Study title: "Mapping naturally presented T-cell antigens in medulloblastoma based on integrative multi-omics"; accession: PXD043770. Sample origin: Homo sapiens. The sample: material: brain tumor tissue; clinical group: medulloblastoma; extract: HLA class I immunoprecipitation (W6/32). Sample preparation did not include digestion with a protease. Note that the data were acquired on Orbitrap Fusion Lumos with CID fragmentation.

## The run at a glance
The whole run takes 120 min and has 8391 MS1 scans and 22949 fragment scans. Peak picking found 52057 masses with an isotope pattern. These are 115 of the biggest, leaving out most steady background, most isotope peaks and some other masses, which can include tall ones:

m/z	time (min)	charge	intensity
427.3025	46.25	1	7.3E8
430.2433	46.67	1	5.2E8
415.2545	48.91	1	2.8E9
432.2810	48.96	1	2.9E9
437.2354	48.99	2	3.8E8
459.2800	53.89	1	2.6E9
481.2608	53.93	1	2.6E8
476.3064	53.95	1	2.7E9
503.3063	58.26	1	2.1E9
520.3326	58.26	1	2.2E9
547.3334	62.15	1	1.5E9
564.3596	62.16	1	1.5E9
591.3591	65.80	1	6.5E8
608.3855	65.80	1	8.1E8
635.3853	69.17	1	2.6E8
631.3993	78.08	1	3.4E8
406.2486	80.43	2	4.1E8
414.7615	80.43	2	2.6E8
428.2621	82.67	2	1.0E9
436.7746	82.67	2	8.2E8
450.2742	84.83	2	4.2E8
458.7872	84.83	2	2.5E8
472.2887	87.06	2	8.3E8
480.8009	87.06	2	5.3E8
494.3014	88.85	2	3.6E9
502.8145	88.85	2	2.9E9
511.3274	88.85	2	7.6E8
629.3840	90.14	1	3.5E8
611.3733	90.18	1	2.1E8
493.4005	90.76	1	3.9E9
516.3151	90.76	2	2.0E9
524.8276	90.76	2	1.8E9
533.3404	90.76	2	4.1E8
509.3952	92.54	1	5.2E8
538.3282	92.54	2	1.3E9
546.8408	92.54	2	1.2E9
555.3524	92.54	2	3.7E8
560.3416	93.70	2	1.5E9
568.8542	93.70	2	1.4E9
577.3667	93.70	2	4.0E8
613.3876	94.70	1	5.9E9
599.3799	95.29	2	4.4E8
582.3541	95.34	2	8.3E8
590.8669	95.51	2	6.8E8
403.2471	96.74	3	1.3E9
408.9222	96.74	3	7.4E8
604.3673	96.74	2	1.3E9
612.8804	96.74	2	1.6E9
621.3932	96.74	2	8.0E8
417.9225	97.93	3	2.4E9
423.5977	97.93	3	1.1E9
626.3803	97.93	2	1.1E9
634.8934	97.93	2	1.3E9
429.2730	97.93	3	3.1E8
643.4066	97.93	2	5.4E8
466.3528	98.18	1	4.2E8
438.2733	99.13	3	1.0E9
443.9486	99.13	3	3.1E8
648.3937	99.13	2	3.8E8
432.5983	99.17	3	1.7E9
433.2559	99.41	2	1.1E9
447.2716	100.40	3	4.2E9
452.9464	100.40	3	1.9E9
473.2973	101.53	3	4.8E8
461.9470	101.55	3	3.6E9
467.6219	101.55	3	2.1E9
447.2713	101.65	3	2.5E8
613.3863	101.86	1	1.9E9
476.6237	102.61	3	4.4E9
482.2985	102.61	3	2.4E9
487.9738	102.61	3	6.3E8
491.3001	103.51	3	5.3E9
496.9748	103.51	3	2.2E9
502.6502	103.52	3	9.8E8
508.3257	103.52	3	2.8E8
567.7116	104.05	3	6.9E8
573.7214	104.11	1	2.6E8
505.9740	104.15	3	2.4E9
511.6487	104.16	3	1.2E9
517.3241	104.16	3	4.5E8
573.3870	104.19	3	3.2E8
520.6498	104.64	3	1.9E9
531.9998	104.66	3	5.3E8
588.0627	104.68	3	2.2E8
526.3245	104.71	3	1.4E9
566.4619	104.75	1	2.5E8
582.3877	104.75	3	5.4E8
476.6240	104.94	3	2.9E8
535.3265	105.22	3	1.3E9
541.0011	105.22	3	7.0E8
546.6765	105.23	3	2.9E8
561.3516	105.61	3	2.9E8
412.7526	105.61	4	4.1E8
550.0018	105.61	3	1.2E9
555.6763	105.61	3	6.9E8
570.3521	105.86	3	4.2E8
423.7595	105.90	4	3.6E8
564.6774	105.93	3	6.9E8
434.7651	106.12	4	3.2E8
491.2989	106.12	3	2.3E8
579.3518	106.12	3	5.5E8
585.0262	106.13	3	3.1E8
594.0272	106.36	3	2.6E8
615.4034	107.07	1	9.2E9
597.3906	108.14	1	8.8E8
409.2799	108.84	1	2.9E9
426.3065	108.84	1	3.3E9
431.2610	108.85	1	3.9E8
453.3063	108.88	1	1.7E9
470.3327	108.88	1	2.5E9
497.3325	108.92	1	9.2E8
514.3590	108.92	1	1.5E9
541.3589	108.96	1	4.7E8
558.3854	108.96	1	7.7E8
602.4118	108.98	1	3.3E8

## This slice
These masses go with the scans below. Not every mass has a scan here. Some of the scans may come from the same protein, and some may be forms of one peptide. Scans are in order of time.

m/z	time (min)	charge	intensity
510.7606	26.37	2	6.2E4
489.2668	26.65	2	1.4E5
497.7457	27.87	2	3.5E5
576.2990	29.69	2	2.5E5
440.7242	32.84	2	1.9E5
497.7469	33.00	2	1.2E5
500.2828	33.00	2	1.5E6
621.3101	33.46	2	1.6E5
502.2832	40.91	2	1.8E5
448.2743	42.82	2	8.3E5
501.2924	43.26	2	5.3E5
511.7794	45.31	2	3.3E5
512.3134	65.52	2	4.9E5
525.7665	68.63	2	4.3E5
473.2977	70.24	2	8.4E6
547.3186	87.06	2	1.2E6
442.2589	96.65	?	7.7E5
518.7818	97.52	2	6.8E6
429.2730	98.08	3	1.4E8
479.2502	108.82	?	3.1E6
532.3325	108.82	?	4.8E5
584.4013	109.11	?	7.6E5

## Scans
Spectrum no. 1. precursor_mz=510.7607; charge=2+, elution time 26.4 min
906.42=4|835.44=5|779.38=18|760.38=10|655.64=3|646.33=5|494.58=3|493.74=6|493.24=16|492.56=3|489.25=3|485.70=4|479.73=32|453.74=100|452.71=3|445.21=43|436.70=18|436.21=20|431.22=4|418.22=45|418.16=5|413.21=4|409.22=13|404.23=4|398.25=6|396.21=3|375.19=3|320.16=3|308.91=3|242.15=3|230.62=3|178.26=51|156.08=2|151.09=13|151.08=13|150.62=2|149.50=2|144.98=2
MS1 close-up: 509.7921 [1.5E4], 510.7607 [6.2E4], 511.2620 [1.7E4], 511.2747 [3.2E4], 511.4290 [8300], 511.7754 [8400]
Fragment assignments: 445.21 is b7++; 436.21 is b7-H2O++; 436.70 is b7-NH3++; 779.38 is y6; 760.38 is b6; 398.25 is b3; 646.33 is b5; 242.15 is b2; 375.19 is y3
Candidate: LQRTM(+15.99)NEI, probability 0.99

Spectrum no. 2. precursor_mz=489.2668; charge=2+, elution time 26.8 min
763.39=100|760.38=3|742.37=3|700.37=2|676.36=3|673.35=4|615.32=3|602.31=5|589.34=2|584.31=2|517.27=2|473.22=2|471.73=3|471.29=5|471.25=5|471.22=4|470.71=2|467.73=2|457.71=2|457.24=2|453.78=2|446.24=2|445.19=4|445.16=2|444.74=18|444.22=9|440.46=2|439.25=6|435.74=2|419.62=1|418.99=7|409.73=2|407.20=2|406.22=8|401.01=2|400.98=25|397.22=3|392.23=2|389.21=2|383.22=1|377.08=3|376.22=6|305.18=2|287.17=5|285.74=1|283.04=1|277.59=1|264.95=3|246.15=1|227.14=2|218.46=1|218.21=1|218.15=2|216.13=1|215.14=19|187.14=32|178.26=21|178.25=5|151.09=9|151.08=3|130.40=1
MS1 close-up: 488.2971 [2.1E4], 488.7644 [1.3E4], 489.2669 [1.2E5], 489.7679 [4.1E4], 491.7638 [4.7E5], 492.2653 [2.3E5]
Fragment assignments: 763.39 is y8; 187.14 is a2; 215.14 is b2; 444.74 is b9++; 376.22 is y4; 602.31 is b6; 287.17 is y3-H2O; 673.35 is b7; 676.36 is y7; 742.37 is b8-H2O; 760.38 is b8; 584.31 is b6-H2O; 305.18 is y3; 218.15 is y2; 435.74 is b9-H2O++; 389.21 is b4; 589.34 is y6; 216.13 is internal-SK
Candidate: TISSNVASKA, probability 0.99

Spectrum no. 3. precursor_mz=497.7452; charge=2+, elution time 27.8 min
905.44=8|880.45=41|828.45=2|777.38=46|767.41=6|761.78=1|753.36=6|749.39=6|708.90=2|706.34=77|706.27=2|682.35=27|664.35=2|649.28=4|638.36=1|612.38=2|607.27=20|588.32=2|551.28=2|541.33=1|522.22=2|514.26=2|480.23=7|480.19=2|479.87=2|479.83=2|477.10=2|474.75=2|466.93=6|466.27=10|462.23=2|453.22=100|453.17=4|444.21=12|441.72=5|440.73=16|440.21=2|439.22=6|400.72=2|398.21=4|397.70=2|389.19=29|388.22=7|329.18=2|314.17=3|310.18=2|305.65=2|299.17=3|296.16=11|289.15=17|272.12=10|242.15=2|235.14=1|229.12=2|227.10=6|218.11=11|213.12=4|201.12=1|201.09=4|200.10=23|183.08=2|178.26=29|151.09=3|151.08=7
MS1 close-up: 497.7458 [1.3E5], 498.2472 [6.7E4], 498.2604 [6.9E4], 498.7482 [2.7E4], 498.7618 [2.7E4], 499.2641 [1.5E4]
Fragment assignments: 453.22 is b8++; 706.34 is b6; 777.38 is b7; 389.19 is b7++; 200.10 is y2-H2O; 607.27 is b5; 289.15 is y3; 444.21 is b4; 218.11 is y2; 272.12 is y3-NH3; 905.44 is b8; 388.22 is y4; 201.09 is y2-NH3; 649.28 is y6-NH3; 299.17 is internal-VAQ; 551.28 is y5; 329.18 is b3; 462.23 is internal-YVAQ
Candidate: KEADYVAQA, probability 0.99

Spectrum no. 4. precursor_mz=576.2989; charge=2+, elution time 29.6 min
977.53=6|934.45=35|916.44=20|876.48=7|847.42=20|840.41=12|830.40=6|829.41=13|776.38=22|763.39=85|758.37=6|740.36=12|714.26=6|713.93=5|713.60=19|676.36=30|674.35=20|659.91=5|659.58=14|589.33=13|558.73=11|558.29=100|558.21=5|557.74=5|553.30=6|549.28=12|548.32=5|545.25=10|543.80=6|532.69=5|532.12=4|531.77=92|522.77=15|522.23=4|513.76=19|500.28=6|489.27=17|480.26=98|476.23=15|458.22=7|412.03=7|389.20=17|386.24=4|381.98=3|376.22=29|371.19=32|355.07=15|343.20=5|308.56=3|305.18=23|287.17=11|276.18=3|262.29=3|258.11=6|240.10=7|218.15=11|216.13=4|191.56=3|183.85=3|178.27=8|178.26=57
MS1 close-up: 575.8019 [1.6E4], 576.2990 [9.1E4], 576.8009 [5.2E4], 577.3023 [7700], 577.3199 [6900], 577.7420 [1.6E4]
Relative to scan 2, the neutral mass is about 174.06 Da heavier. Shared peaks include scan 2's y2, y3, y4, y6, y7 and y8. Shifted by that mass, divided by the ion's charge: that scan's b2 to 389.20 (b4 here), b6 to 776.38 (b8 here), b7 to 847.42 (b9 here), b8 to 934.45 (b10 here), b9++ to 531.77 (b11++ here).
Fragment assignments: 480.26 is y10-H2O++; 531.77 is b11++; 763.39 is y8; 934.45 is b10; 371.19 is b4-H2O; 676.36 is y7; 376.22 is y4; 305.18 is y3; 776.38 is b8; 847.42 is b9; 916.44 is b10-H2O; 489.27 is y10++; 389.20 is b4; 476.23 is b5; 522.77 is b11-H2O++; 589.33 is y6; 829.41 is b9-H2O; 287.17 is y3-H2O; 218.15 is y2; 458.22 is b5-H2O; 876.48 is y9; 758.37 is b8-H2O; 830.40 is b9-NH3; 977.53 is y10; 258.11 is b3-H2O; 386.24 is internal-VASK; 216.13 is internal-SK
Candidate: SSTISSNVASKA, probability 0.99

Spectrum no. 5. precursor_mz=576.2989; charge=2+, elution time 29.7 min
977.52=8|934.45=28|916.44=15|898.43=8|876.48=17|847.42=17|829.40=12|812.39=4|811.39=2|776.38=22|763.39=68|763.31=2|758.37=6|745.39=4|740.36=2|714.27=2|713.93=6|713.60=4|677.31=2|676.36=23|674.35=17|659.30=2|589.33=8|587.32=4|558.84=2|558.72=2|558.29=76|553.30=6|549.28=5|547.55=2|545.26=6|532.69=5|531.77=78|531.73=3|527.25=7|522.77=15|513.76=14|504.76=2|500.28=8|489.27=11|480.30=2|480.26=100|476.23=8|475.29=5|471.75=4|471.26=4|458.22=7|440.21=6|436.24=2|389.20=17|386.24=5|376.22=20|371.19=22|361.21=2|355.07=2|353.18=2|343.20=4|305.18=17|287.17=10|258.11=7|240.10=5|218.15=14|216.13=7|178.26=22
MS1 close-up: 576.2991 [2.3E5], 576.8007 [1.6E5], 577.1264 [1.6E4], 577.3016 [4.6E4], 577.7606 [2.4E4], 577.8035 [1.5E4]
Same precursor as scan 4 and at about the same time. Shared peaks include scan 4's y3, y4, y6, y7, y8, y9, y10 and y10++.
Fragment assignments: 480.26 is y10-H2O++; 531.77 is b11++; 763.39 is y8; 934.45 is b10; 676.36 is y7; 371.19 is b4-H2O; 776.38 is b8; 376.22 is y4; 876.48 is y9; 305.18 is y3; 847.42 is b9; 389.20 is b4; 522.77 is b11-H2O++; 916.44 is b10-H2O; 218.15 is y2; 829.40 is b9-H2O; 489.27 is y10++; 287.17 is y3-H2O; 476.23 is b5; 977.52 is y10; 589.33 is y6; 458.22 is b5-H2O; 258.11 is b3-H2O; 216.13 is internal-SK; 545.26 is b6-H2O; 758.37 is b8-H2O; 386.24 is internal-VASK; 475.29 is y5; 745.39 is y8-H2O; 677.31 is b7; 659.30 is b7-H2O; 361.21 is a4
Candidate: SSTISSNVASKA, probability 0.99

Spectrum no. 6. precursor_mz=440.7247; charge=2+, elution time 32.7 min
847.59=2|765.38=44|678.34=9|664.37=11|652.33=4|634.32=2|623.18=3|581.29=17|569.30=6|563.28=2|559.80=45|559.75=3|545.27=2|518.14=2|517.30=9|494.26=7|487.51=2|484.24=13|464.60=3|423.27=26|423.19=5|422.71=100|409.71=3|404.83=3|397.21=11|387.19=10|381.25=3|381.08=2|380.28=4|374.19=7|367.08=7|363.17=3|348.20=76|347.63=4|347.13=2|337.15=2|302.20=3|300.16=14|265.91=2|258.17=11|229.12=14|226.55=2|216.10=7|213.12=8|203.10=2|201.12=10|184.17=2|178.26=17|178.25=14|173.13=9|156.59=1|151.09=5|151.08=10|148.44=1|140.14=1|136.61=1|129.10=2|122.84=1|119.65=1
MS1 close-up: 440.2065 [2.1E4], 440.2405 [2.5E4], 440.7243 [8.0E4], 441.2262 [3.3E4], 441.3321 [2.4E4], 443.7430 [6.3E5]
Fragment assignments: 765.38 is b8; 581.29 is y6; 300.16 is b3; 229.12 is b2; 484.24 is y5; 397.21 is b4; 201.12 is a2; 387.19 is y4; 678.34 is b7; 494.26 is b5; 652.33 is y7; 203.10 is y2; 563.28 is y6-H2O; 634.32 is y7-H2O
Candidate: VEAPPPSSP, probability 0.99

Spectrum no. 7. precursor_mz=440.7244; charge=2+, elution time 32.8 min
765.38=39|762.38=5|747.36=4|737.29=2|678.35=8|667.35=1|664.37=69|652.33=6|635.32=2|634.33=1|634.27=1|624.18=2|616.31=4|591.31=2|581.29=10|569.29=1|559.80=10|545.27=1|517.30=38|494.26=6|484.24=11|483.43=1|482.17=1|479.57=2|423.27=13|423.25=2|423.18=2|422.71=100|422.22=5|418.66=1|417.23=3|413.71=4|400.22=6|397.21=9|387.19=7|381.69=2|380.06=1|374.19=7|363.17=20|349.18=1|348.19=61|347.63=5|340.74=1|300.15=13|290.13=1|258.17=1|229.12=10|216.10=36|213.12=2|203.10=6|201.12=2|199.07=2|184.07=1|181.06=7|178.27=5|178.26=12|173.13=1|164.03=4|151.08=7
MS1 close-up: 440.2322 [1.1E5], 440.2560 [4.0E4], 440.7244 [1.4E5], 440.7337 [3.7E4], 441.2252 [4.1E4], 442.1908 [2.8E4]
The same precursor as scan 6 and at about the same time. Recurring here: scan 6's b5, b7, b8, y2, y4, y5, y6 and y7.
Fragment assignments: 765.38 is b8; 300.15 is b3; 484.24 is y5; 581.29 is y6; 229.12 is b2; 397.21 is b4; 678.35 is b7; 387.19 is y4; 494.26 is b5; 203.10 is y2; 652.33 is y7; 747.36 is b8-H2O; 201.12 is a2; 591.31 is b6; 634.33 is y7-H2O; 290.13 is y3
Candidate: VEAPPPSSP, probability 0.99
Probable co-eluting peptide: SQFPSSKV (2+), giving 216.10 is b2; 363.17 is b3; 517.30 is y5; 664.37 is y6; 762.38 is b7

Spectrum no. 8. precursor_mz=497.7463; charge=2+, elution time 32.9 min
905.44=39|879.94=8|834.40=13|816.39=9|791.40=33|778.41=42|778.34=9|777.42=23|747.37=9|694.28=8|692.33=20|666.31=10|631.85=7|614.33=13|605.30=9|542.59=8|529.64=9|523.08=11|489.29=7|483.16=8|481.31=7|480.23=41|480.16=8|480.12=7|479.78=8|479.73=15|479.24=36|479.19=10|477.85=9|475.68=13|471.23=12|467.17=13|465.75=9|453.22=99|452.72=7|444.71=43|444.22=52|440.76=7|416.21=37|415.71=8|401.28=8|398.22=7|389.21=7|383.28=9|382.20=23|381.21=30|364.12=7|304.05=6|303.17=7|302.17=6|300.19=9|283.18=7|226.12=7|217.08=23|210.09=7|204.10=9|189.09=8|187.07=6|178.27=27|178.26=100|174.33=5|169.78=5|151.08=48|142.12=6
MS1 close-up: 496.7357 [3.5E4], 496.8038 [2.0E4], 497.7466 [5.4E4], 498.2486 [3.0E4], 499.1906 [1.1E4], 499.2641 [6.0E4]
Fragment assignments: 453.22 is b8++; 444.22 is b8-H2O++; 444.71 is b8-NH3++; 778.41 is y7; 905.44 is b8; 791.40 is b7; 217.08 is b2; 692.33 is b6; 605.30 is b5; 204.10 is y2; 300.19 is internal-LSV; 189.09 is a2; 303.17 is y3; 364.12 is b3; 187.07 is y2-NH3
Candidate: SEM(+15.99)KLSVNA, probability 0.99

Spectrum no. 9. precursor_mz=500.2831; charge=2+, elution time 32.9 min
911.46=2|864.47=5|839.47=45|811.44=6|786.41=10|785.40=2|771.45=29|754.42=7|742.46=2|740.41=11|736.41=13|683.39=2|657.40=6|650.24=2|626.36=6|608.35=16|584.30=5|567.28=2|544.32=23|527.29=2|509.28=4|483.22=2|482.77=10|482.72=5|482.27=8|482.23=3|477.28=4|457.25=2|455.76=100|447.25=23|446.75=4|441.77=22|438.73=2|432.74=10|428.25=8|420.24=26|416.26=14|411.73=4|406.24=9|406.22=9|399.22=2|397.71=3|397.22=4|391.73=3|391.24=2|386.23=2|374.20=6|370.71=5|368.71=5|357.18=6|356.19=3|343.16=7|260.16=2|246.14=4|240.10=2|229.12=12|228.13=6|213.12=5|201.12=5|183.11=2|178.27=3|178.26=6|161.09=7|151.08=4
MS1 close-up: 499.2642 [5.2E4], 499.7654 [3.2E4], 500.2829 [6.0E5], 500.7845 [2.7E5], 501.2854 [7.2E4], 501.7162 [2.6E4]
Fragment assignments: 455.76 is b8++; 839.47 is b7; 771.45 is y7; 420.24 is b7++; 447.25 is b8-NH3++; 544.32 is y5; 416.26 is y4; 229.12 is b2; 740.41 is b6; 161.09 is y2; 754.42 is y7-NH3; 343.16 is b3; 657.40 is y6; 357.18 is internal-ENI; 228.13 is internal-NI; 584.30 is b5; 370.71 is b6++; 201.12 is a2; 446.75 is b8-H2O++; 411.73 is b7-NH3++; 356.19 is internal-NIQ; 567.28 is b5-NH3; 386.23 is y7++; 527.29 is y5-NH3; 260.16 is y3
Candidate: VENIQRVAA, probability 0.99

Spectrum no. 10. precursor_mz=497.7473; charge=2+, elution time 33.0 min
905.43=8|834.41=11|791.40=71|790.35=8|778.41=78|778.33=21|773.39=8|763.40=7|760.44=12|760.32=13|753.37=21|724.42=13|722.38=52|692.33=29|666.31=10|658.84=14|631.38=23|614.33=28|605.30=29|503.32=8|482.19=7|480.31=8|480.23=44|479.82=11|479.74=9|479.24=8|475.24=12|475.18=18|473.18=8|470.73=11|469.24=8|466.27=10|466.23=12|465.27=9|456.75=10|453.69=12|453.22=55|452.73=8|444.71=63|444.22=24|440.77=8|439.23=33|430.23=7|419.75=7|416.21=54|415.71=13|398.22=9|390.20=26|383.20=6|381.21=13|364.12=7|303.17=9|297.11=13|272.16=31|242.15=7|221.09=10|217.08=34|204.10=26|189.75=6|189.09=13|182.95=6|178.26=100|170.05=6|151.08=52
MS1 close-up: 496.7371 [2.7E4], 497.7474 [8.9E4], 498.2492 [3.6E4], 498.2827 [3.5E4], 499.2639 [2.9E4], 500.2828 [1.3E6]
The same precursor as scan 8 and at about the same time. The peaks in common include scan 8's b5, b6, b7, b8, b8++, y2, y3 and y7.
Fragment assignments: 778.41 is y7; 791.40 is b7; 444.71 is b8-NH3++; 453.22 is b8++; 217.08 is b2; 692.33 is b6; 605.30 is b5; 204.10 is y2; 390.20 is y4; 444.22 is b8-H2O++; 631.38 is y6; 475.18 is b4-NH3; 189.09 is a2; 303.17 is y3; 773.39 is b7-H2O; 905.43 is b8; 763.40 is a7; 364.12 is b3
Candidate: SEM(+15.99)KLSVNA, probability 0.99

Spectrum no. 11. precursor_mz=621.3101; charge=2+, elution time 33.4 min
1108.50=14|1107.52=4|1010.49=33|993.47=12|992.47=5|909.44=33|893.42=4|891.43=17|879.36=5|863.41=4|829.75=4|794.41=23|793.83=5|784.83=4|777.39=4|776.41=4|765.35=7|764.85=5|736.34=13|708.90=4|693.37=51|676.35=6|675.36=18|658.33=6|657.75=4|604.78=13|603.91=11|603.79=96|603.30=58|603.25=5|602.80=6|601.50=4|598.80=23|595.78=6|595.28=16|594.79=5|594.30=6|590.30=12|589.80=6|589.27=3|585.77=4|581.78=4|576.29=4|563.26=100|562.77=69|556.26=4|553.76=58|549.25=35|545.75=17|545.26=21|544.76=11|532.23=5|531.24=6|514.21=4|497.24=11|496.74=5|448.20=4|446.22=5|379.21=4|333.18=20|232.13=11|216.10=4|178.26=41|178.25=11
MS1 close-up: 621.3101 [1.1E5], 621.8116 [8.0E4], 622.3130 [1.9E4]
Fragment assignments: 562.77 is b10++; 553.76 is b10-H2O++; 693.37 is b6; 549.25 is y5; 1010.49 is b9; 909.44 is b8; 794.41 is b7; 333.18 is y3; 675.36 is b6-H2O; 891.43 is b8-H2O; 993.47 is b9-NH3; 497.24 is b9-NH3++; 232.13 is y2; 531.24 is y5-H2O; 594.30 is b5; 532.23 is y5-NH3; 496.74 is b9-H2O++; 446.22 is b8-H2O++; 992.47 is b9-H2O; 448.20 is y4; 776.41 is b7-H2O; 216.10 is internal-QS; 576.29 is b5-H2O; 863.41 is y8; 379.21 is b3; 777.39 is b7-NH3
Candidate: QIHQSVTDTNV, probability 0.99

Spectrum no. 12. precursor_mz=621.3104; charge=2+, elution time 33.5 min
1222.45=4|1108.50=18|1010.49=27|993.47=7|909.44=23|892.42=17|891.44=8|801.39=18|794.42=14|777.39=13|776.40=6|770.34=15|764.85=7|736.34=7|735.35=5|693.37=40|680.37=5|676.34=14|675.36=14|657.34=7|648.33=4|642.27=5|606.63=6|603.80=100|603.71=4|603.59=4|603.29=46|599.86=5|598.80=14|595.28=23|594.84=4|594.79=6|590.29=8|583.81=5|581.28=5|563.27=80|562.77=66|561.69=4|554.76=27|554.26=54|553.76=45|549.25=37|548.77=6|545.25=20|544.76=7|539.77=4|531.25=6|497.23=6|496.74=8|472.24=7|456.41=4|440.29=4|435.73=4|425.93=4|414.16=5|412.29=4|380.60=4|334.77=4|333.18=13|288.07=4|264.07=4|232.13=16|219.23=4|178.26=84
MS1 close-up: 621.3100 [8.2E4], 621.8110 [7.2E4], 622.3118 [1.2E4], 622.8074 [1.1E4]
The same precursor as scan 11 and at about the same time. The peaks in common include scan 11's b6, b7, b8, b9, b10++, y2, y3 and y5.
Fragment assignments: 562.77 is b10++; 554.26 is b10-NH3++; 553.76 is b10-H2O++; 693.37 is b6; 549.25 is y5; 1010.49 is b9; 909.44 is b8; 892.42 is b8-NH3; 232.13 is y2; 794.42 is b7; 675.36 is b6-H2O; 676.34 is b6-NH3; 333.18 is y3; 777.39 is b7-NH3; 496.74 is b9-H2O++; 891.44 is b8-H2O; 993.47 is b9-NH3; 497.23 is b9-NH3++; 548.77 is y10-NH3++; 531.25 is y5-H2O; 776.40 is b7-H2O; 735.35 is y7; 648.33 is y6
Candidate: QIHQSVTDTNV, probability 0.99

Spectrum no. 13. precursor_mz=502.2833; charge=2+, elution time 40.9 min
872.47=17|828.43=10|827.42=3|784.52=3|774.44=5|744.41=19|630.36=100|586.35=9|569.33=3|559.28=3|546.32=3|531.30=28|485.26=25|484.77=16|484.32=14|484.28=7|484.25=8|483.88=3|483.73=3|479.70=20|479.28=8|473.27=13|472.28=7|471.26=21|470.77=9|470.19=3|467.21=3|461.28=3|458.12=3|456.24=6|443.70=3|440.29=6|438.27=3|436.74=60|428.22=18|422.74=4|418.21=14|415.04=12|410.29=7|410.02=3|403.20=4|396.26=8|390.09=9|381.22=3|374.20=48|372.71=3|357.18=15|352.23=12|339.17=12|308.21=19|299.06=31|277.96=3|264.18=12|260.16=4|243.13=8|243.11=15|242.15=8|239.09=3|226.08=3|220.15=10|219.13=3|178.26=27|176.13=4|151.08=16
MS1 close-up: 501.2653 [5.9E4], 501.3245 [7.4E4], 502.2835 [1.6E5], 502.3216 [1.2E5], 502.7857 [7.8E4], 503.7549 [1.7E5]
Fragment assignments: 630.36 is b6; 436.74 is b8++; 374.20 is y3; 531.30 is b5; 744.41 is b7; 428.22 is b8-NH3++; 872.47 is b8; 243.11 is internal-NQ; 357.18 is y3-NH3; 418.21 is b4; 473.27 is y4; 586.35 is y5; 242.15 is y2-H2O; 243.13 is y2-NH3; 456.24 is y4-NH3; 403.20 is internal-AAM(+15.99)I; 260.16 is y2; 569.33 is y5-NH3; 372.71 is b7++
Candidate: KAAM(+15.99)IVNQL, probability 0.99

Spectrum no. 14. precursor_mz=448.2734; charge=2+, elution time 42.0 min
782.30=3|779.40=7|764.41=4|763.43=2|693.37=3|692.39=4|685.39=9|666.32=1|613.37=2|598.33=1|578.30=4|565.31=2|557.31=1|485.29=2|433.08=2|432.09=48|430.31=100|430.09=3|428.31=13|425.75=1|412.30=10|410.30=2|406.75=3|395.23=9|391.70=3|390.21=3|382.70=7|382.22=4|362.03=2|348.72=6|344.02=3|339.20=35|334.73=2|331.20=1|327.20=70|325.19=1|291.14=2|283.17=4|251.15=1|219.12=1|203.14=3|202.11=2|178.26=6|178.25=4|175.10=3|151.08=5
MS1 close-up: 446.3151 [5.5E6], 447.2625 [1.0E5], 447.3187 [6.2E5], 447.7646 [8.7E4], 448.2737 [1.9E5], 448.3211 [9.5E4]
Fragment assignments: none
Candidate: none found

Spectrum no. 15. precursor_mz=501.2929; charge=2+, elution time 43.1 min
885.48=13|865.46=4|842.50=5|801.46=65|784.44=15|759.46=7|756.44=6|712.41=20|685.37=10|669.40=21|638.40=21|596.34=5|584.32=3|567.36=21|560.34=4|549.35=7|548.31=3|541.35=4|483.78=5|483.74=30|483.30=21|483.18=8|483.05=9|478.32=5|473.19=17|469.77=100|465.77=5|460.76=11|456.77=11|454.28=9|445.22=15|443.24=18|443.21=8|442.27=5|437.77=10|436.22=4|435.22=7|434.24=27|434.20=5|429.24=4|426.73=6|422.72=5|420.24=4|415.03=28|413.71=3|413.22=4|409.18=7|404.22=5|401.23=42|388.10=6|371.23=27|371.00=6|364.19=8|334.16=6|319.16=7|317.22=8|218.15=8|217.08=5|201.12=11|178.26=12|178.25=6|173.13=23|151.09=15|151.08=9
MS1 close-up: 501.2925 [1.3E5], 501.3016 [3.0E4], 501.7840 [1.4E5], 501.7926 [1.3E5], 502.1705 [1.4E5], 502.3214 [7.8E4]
Fragment assignments: 801.46 is y7; 401.23 is y7++; 173.13 is a2; 638.40 is y6; 567.36 is y5; 784.44 is b7; 201.12 is b2; 456.77 is b8++; 685.37 is b6; 454.28 is y4; 364.19 is b3; 317.22 is y3; 218.15 is y2; 435.22 is b4; 756.44 is a7; 478.32 is internal-LHVK; 548.31 is b5
Candidate: SLYALHVKA, probability 0.99

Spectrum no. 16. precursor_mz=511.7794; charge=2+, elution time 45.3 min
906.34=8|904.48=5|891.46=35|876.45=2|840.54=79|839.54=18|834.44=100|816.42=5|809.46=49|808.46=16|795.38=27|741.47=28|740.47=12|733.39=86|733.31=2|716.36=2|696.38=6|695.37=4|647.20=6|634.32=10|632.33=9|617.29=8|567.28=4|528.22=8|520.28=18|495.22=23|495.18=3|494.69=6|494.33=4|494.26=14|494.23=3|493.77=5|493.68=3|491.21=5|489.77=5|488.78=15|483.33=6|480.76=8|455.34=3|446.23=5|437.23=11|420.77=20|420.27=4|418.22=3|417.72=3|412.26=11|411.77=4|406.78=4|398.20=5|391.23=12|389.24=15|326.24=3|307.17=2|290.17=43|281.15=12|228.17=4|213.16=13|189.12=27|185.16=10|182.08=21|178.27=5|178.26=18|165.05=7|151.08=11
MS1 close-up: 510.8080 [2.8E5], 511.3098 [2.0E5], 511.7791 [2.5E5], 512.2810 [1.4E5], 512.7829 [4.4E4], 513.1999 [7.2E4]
Fragment assignments: 834.44 is b7; 733.39 is b6; 290.17 is y3; 891.46 is b8; 189.12 is y2; 795.38 is y7; 520.28 is b4; 389.24 is y4; 391.23 is b3; 437.23 is b8-H2O++; 634.32 is b5; 632.33 is y6; 617.29 is b5-NH3; 816.42 is b7-H2O; 446.23 is b8++; 228.17 is b2; 418.22 is b7++ 13C; 417.72 is b7++; 876.45 is y8-H2O; 716.36 is b6-NH3
Candidate: KVYENVTGL, probability 0.99
Probable co-eluting peptide: VIIKGTQVY (2+), giving 182.08 is y1; 213.16 is b2; 281.15 is y2; 326.24 is b3; 567.28 is y5; 695.37 is y6; 740.47 is b7; 808.46 is y7; 839.54 is b8

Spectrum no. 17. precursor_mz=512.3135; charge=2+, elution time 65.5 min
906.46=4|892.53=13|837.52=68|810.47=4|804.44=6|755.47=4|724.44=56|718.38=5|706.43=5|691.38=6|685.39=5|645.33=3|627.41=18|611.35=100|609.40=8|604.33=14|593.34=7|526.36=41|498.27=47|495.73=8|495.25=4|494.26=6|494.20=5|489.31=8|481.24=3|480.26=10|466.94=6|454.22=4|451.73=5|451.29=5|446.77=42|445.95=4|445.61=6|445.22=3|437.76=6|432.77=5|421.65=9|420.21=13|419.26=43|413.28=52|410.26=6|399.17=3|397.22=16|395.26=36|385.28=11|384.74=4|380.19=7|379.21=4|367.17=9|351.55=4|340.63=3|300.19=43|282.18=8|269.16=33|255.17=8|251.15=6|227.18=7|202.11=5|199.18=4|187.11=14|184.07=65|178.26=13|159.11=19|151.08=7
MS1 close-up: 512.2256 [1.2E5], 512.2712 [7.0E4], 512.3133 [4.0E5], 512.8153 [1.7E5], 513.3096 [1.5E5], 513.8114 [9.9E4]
Fragment assignments: 611.35 is y5; 837.52 is y7; 724.44 is y6; 413.28 is b4; 498.27 is y4; 300.19 is b3; 419.26 is y7++; 446.77 is b8++; 526.36 is b5; 395.26 is b4-H2O; 269.16 is y2; 159.11 is a2; 627.41 is b6; 397.22 is y3; 187.11 is b2; 892.53 is b8; 385.28 is a4; 480.26 is y4-H2O; 367.17 is internal-TQH; 609.40 is b6-H2O; 282.18 is b3-H2O; 227.18 is internal-LL; 380.19 is y3-NH3; 593.34 is y5-H2O; 437.76 is b8-H2O++; 251.15 is y2-H2O; 410.26 is y7-H2O++; 706.43 is y6-H2O; 755.47 is b7; 379.21 is y3-H2O; 199.18 is internal-LL-CO; 481.24 is y4-NH3
Candidate: SVLLITQHL, probability 0.99

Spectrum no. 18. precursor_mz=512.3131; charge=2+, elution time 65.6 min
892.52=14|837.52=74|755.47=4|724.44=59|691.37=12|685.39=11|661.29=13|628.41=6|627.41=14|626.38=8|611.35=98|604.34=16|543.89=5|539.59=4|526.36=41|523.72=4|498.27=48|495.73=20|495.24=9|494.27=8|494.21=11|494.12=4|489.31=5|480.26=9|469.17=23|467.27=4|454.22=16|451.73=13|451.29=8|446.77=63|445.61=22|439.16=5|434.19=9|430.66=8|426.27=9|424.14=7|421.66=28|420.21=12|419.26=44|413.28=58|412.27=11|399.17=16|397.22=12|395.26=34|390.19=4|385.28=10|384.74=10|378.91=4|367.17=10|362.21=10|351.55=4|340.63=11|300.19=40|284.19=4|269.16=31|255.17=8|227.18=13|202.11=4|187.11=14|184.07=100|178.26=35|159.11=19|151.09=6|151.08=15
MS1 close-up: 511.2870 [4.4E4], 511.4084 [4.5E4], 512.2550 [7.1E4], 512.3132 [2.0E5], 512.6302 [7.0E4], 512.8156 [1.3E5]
The same precursor as scan 17 and at about the same time. Shared peaks include scan 17's b8++, y2, y3, y4, y5, y6, y7 and y7++.
Fragment assignments: 611.35 is y5; 837.52 is y7; 446.77 is b8++; 724.44 is y6; 413.28 is b4; 498.27 is y4; 419.26 is y7++; 526.36 is b5; 300.19 is b3; 395.26 is b4-H2O; 269.16 is y2; 159.11 is a2; 187.11 is b2; 892.52 is b8; 627.41 is b6; 227.18 is internal-LL; 397.22 is y3; 367.17 is internal-TQH; 385.28 is a4; 480.26 is y4-H2O; 755.47 is b7
Candidate: SVLLITQHL, probability 0.99

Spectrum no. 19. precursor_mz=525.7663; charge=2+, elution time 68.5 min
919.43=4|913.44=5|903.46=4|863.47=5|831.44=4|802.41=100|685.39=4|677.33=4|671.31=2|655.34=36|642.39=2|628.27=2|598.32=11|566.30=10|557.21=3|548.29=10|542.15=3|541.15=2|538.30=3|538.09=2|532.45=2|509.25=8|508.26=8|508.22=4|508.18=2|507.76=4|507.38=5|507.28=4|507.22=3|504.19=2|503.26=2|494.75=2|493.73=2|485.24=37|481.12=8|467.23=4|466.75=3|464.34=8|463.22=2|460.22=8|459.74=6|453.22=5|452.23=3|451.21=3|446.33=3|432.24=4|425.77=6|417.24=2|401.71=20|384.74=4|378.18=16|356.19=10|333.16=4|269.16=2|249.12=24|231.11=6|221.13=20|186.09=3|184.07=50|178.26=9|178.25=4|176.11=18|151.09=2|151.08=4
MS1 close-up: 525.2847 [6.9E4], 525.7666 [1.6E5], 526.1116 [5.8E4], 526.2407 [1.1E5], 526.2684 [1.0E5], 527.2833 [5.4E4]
Fragment assignments: 802.41 is y7; 485.24 is y4; 655.34 is y6; 249.12 is b2; 401.71 is y7++; 221.13 is a2; 378.18 is b3-H2O; 598.32 is y5; 566.30 is b5; 548.29 is b5-H2O; 356.19 is y3; 460.22 is b8++; 231.11 is b2-H2O; 453.22 is b4; 677.33 is b6-H2O; 919.43 is b8; 467.23 is y4-H2O; 903.46 is y8; 451.21 is b8-H2O++; 538.30 is a5; 452.23 is y8++; 269.16 is y2
Candidate: FTFGIESHI, probability 0.99

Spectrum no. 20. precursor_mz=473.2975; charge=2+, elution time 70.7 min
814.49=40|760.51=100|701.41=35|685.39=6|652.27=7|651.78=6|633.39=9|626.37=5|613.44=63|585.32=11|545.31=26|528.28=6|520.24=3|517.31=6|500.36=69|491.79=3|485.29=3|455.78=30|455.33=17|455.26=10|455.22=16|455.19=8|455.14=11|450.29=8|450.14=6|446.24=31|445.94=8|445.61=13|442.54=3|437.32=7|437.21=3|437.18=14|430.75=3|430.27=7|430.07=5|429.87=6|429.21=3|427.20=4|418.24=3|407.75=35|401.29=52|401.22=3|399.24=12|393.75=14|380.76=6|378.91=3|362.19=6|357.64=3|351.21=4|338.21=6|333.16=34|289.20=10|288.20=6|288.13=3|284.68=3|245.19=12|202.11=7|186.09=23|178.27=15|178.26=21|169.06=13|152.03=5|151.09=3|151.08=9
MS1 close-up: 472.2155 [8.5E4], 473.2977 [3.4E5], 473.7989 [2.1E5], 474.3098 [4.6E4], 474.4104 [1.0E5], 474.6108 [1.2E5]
Fragment assignments: 760.51 is y6; 500.36 is y4; 613.44 is y5; 401.29 is y3; 814.49 is b7; 701.41 is b6; 407.75 is b7++; 333.16 is b3; 446.24 is b4; 545.31 is b5; 186.09 is b2; 169.06 is b2-NH3; 245.19 is y2; 399.24 is b7-NH3++; 380.76 is y6++; 517.31 is a5; 528.28 is b5-NH3; 351.21 is b6++; 429.21 is b4-NH3; 418.24 is a4
Candidate: GQFLVRII, probability 0.99

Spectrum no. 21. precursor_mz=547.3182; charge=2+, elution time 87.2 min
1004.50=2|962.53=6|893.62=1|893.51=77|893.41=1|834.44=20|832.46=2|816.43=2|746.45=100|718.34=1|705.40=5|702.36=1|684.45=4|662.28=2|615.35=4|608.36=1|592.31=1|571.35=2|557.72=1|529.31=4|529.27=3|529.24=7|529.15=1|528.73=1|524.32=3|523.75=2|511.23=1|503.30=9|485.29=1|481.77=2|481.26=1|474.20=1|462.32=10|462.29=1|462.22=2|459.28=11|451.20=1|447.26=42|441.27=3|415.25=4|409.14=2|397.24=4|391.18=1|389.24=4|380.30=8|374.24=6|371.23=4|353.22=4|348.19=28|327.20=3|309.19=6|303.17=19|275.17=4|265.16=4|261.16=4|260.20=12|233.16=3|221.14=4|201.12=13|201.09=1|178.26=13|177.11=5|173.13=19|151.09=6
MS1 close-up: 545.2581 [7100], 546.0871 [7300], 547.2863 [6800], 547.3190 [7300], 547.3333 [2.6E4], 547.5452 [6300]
Fragment assignments: 746.45 is y6; 893.51 is y7; 447.26 is y7++; 348.19 is b3; 834.44 is b7; 173.13 is a2; 201.12 is b2; 260.20 is y2; 962.53 is b8; 705.40 is b6; 371.23 is y3-H2O; 389.24 is y3; 261.16 is internal-LF; 615.35 is internal-PFIEK; 233.16 is internal-LF-CO; 816.43 is b7-H2O; 481.77 is b8++; 485.29 is y4-NH3; 592.31 is b5
Candidate: SLFPFIEKL, probability 0.99

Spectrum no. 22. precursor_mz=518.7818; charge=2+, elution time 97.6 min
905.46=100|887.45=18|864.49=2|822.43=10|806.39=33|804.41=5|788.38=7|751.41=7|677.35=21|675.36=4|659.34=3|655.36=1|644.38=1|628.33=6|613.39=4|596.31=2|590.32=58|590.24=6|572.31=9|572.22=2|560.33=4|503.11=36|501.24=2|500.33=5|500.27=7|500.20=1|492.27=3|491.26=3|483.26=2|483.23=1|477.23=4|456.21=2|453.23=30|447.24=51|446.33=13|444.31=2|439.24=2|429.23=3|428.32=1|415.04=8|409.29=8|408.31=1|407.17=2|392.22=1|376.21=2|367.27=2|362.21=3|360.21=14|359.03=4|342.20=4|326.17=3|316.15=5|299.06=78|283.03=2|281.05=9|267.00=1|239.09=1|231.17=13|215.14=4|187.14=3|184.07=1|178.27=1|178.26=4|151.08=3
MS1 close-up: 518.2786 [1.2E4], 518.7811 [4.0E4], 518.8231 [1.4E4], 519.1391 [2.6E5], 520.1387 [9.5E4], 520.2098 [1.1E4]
Fragment assignments: 905.46 is b8; 590.32 is b5; 447.24 is y4; 806.39 is b7; 677.35 is b6; 887.45 is b8-H2O; 360.21 is y3; 231.17 is y2; 822.43 is y7; 572.31 is b5-H2O; 788.38 is b7-H2O; 804.41 is y7-H2O; 316.15 is internal-DLS; 215.14 is b2; 675.36 is y6; 477.23 is b4; 342.20 is y3-H2O; 560.33 is y5; 187.14 is a2; 659.34 is b6-H2O; 429.23 is y4-H2O; 362.21 is b3
Candidate: TIFDLSEVL, probability 0.99

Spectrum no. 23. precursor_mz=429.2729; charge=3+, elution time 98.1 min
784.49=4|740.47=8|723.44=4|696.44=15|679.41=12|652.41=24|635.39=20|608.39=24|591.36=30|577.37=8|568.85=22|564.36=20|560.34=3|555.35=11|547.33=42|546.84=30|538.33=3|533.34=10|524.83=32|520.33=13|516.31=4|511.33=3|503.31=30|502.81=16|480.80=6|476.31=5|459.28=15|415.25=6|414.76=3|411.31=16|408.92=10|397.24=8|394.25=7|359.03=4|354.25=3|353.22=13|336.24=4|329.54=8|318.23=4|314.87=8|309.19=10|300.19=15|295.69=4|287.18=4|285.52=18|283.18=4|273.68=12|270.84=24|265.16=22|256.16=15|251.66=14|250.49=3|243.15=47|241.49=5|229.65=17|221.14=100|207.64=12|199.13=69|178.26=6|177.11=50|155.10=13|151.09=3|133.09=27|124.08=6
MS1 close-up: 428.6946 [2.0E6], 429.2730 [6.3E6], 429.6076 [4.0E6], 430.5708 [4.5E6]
Fragment assignments: none
Candidate: unassigned

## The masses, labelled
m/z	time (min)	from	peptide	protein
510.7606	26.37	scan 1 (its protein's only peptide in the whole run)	LQRTM(+15.99)NEI	CLUH (rests on one peptide)
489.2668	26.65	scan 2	TISSNVASKA	KRT2 (or a close relative), a contaminant
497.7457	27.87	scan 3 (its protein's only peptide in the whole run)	KEADYVAQA	HEBP1 (rests on one peptide)
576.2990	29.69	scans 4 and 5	SSTISSNVASKA	KRT2 (or a close relative), a contaminant
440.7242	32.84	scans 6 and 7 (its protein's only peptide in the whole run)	VEAPPPSSP	CTDSPL (rests on one peptide)
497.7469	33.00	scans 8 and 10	SEM(+15.99)KLSVNA	ARPC4
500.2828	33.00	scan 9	VENIQRVAA	JUP
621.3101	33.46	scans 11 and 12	QIHQSVTDTNV	KRT2 (or a close relative), a contaminant
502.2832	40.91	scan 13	KAAM(+15.99)IVNQL	JUP
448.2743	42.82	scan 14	unknown	-
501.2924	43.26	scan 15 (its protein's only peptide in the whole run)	SLYALHVKA	VKORC1 (rests on one peptide)
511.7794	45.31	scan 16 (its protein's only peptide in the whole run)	KVYENVTGL	PTK2 (rests on one peptide)
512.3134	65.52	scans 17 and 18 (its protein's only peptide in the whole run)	SVLLITQHL	TAP1 (rests on one peptide)
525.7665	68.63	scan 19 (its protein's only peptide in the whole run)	FTFGIESHI	TBL1Y (or a close relative) (rests on one peptide)
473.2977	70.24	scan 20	GQFLVRII	GUCY1B1
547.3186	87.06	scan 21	SLFPFIEKL	ASAP3
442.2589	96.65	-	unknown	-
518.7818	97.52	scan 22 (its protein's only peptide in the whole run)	TIFDLSEVL	ZFP36L1 (rests on one peptide)
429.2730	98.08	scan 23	unknown	-
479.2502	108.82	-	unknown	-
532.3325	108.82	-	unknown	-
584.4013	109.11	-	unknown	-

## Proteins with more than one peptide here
- Scans 2, 4, 5, 11 and 12: 3 peptides of Keratin, type II cytoskeletal 2 epidermal (KRT2, P35908), a common contaminant. These scans cover residues 323-333 and 505-516 of its 639 residues.
- Scans 9 and 13: 2 peptides of Junction plakoglobin (JUP, P14923). These scans cover residues 161-169 and 597-605 of its 745 residues.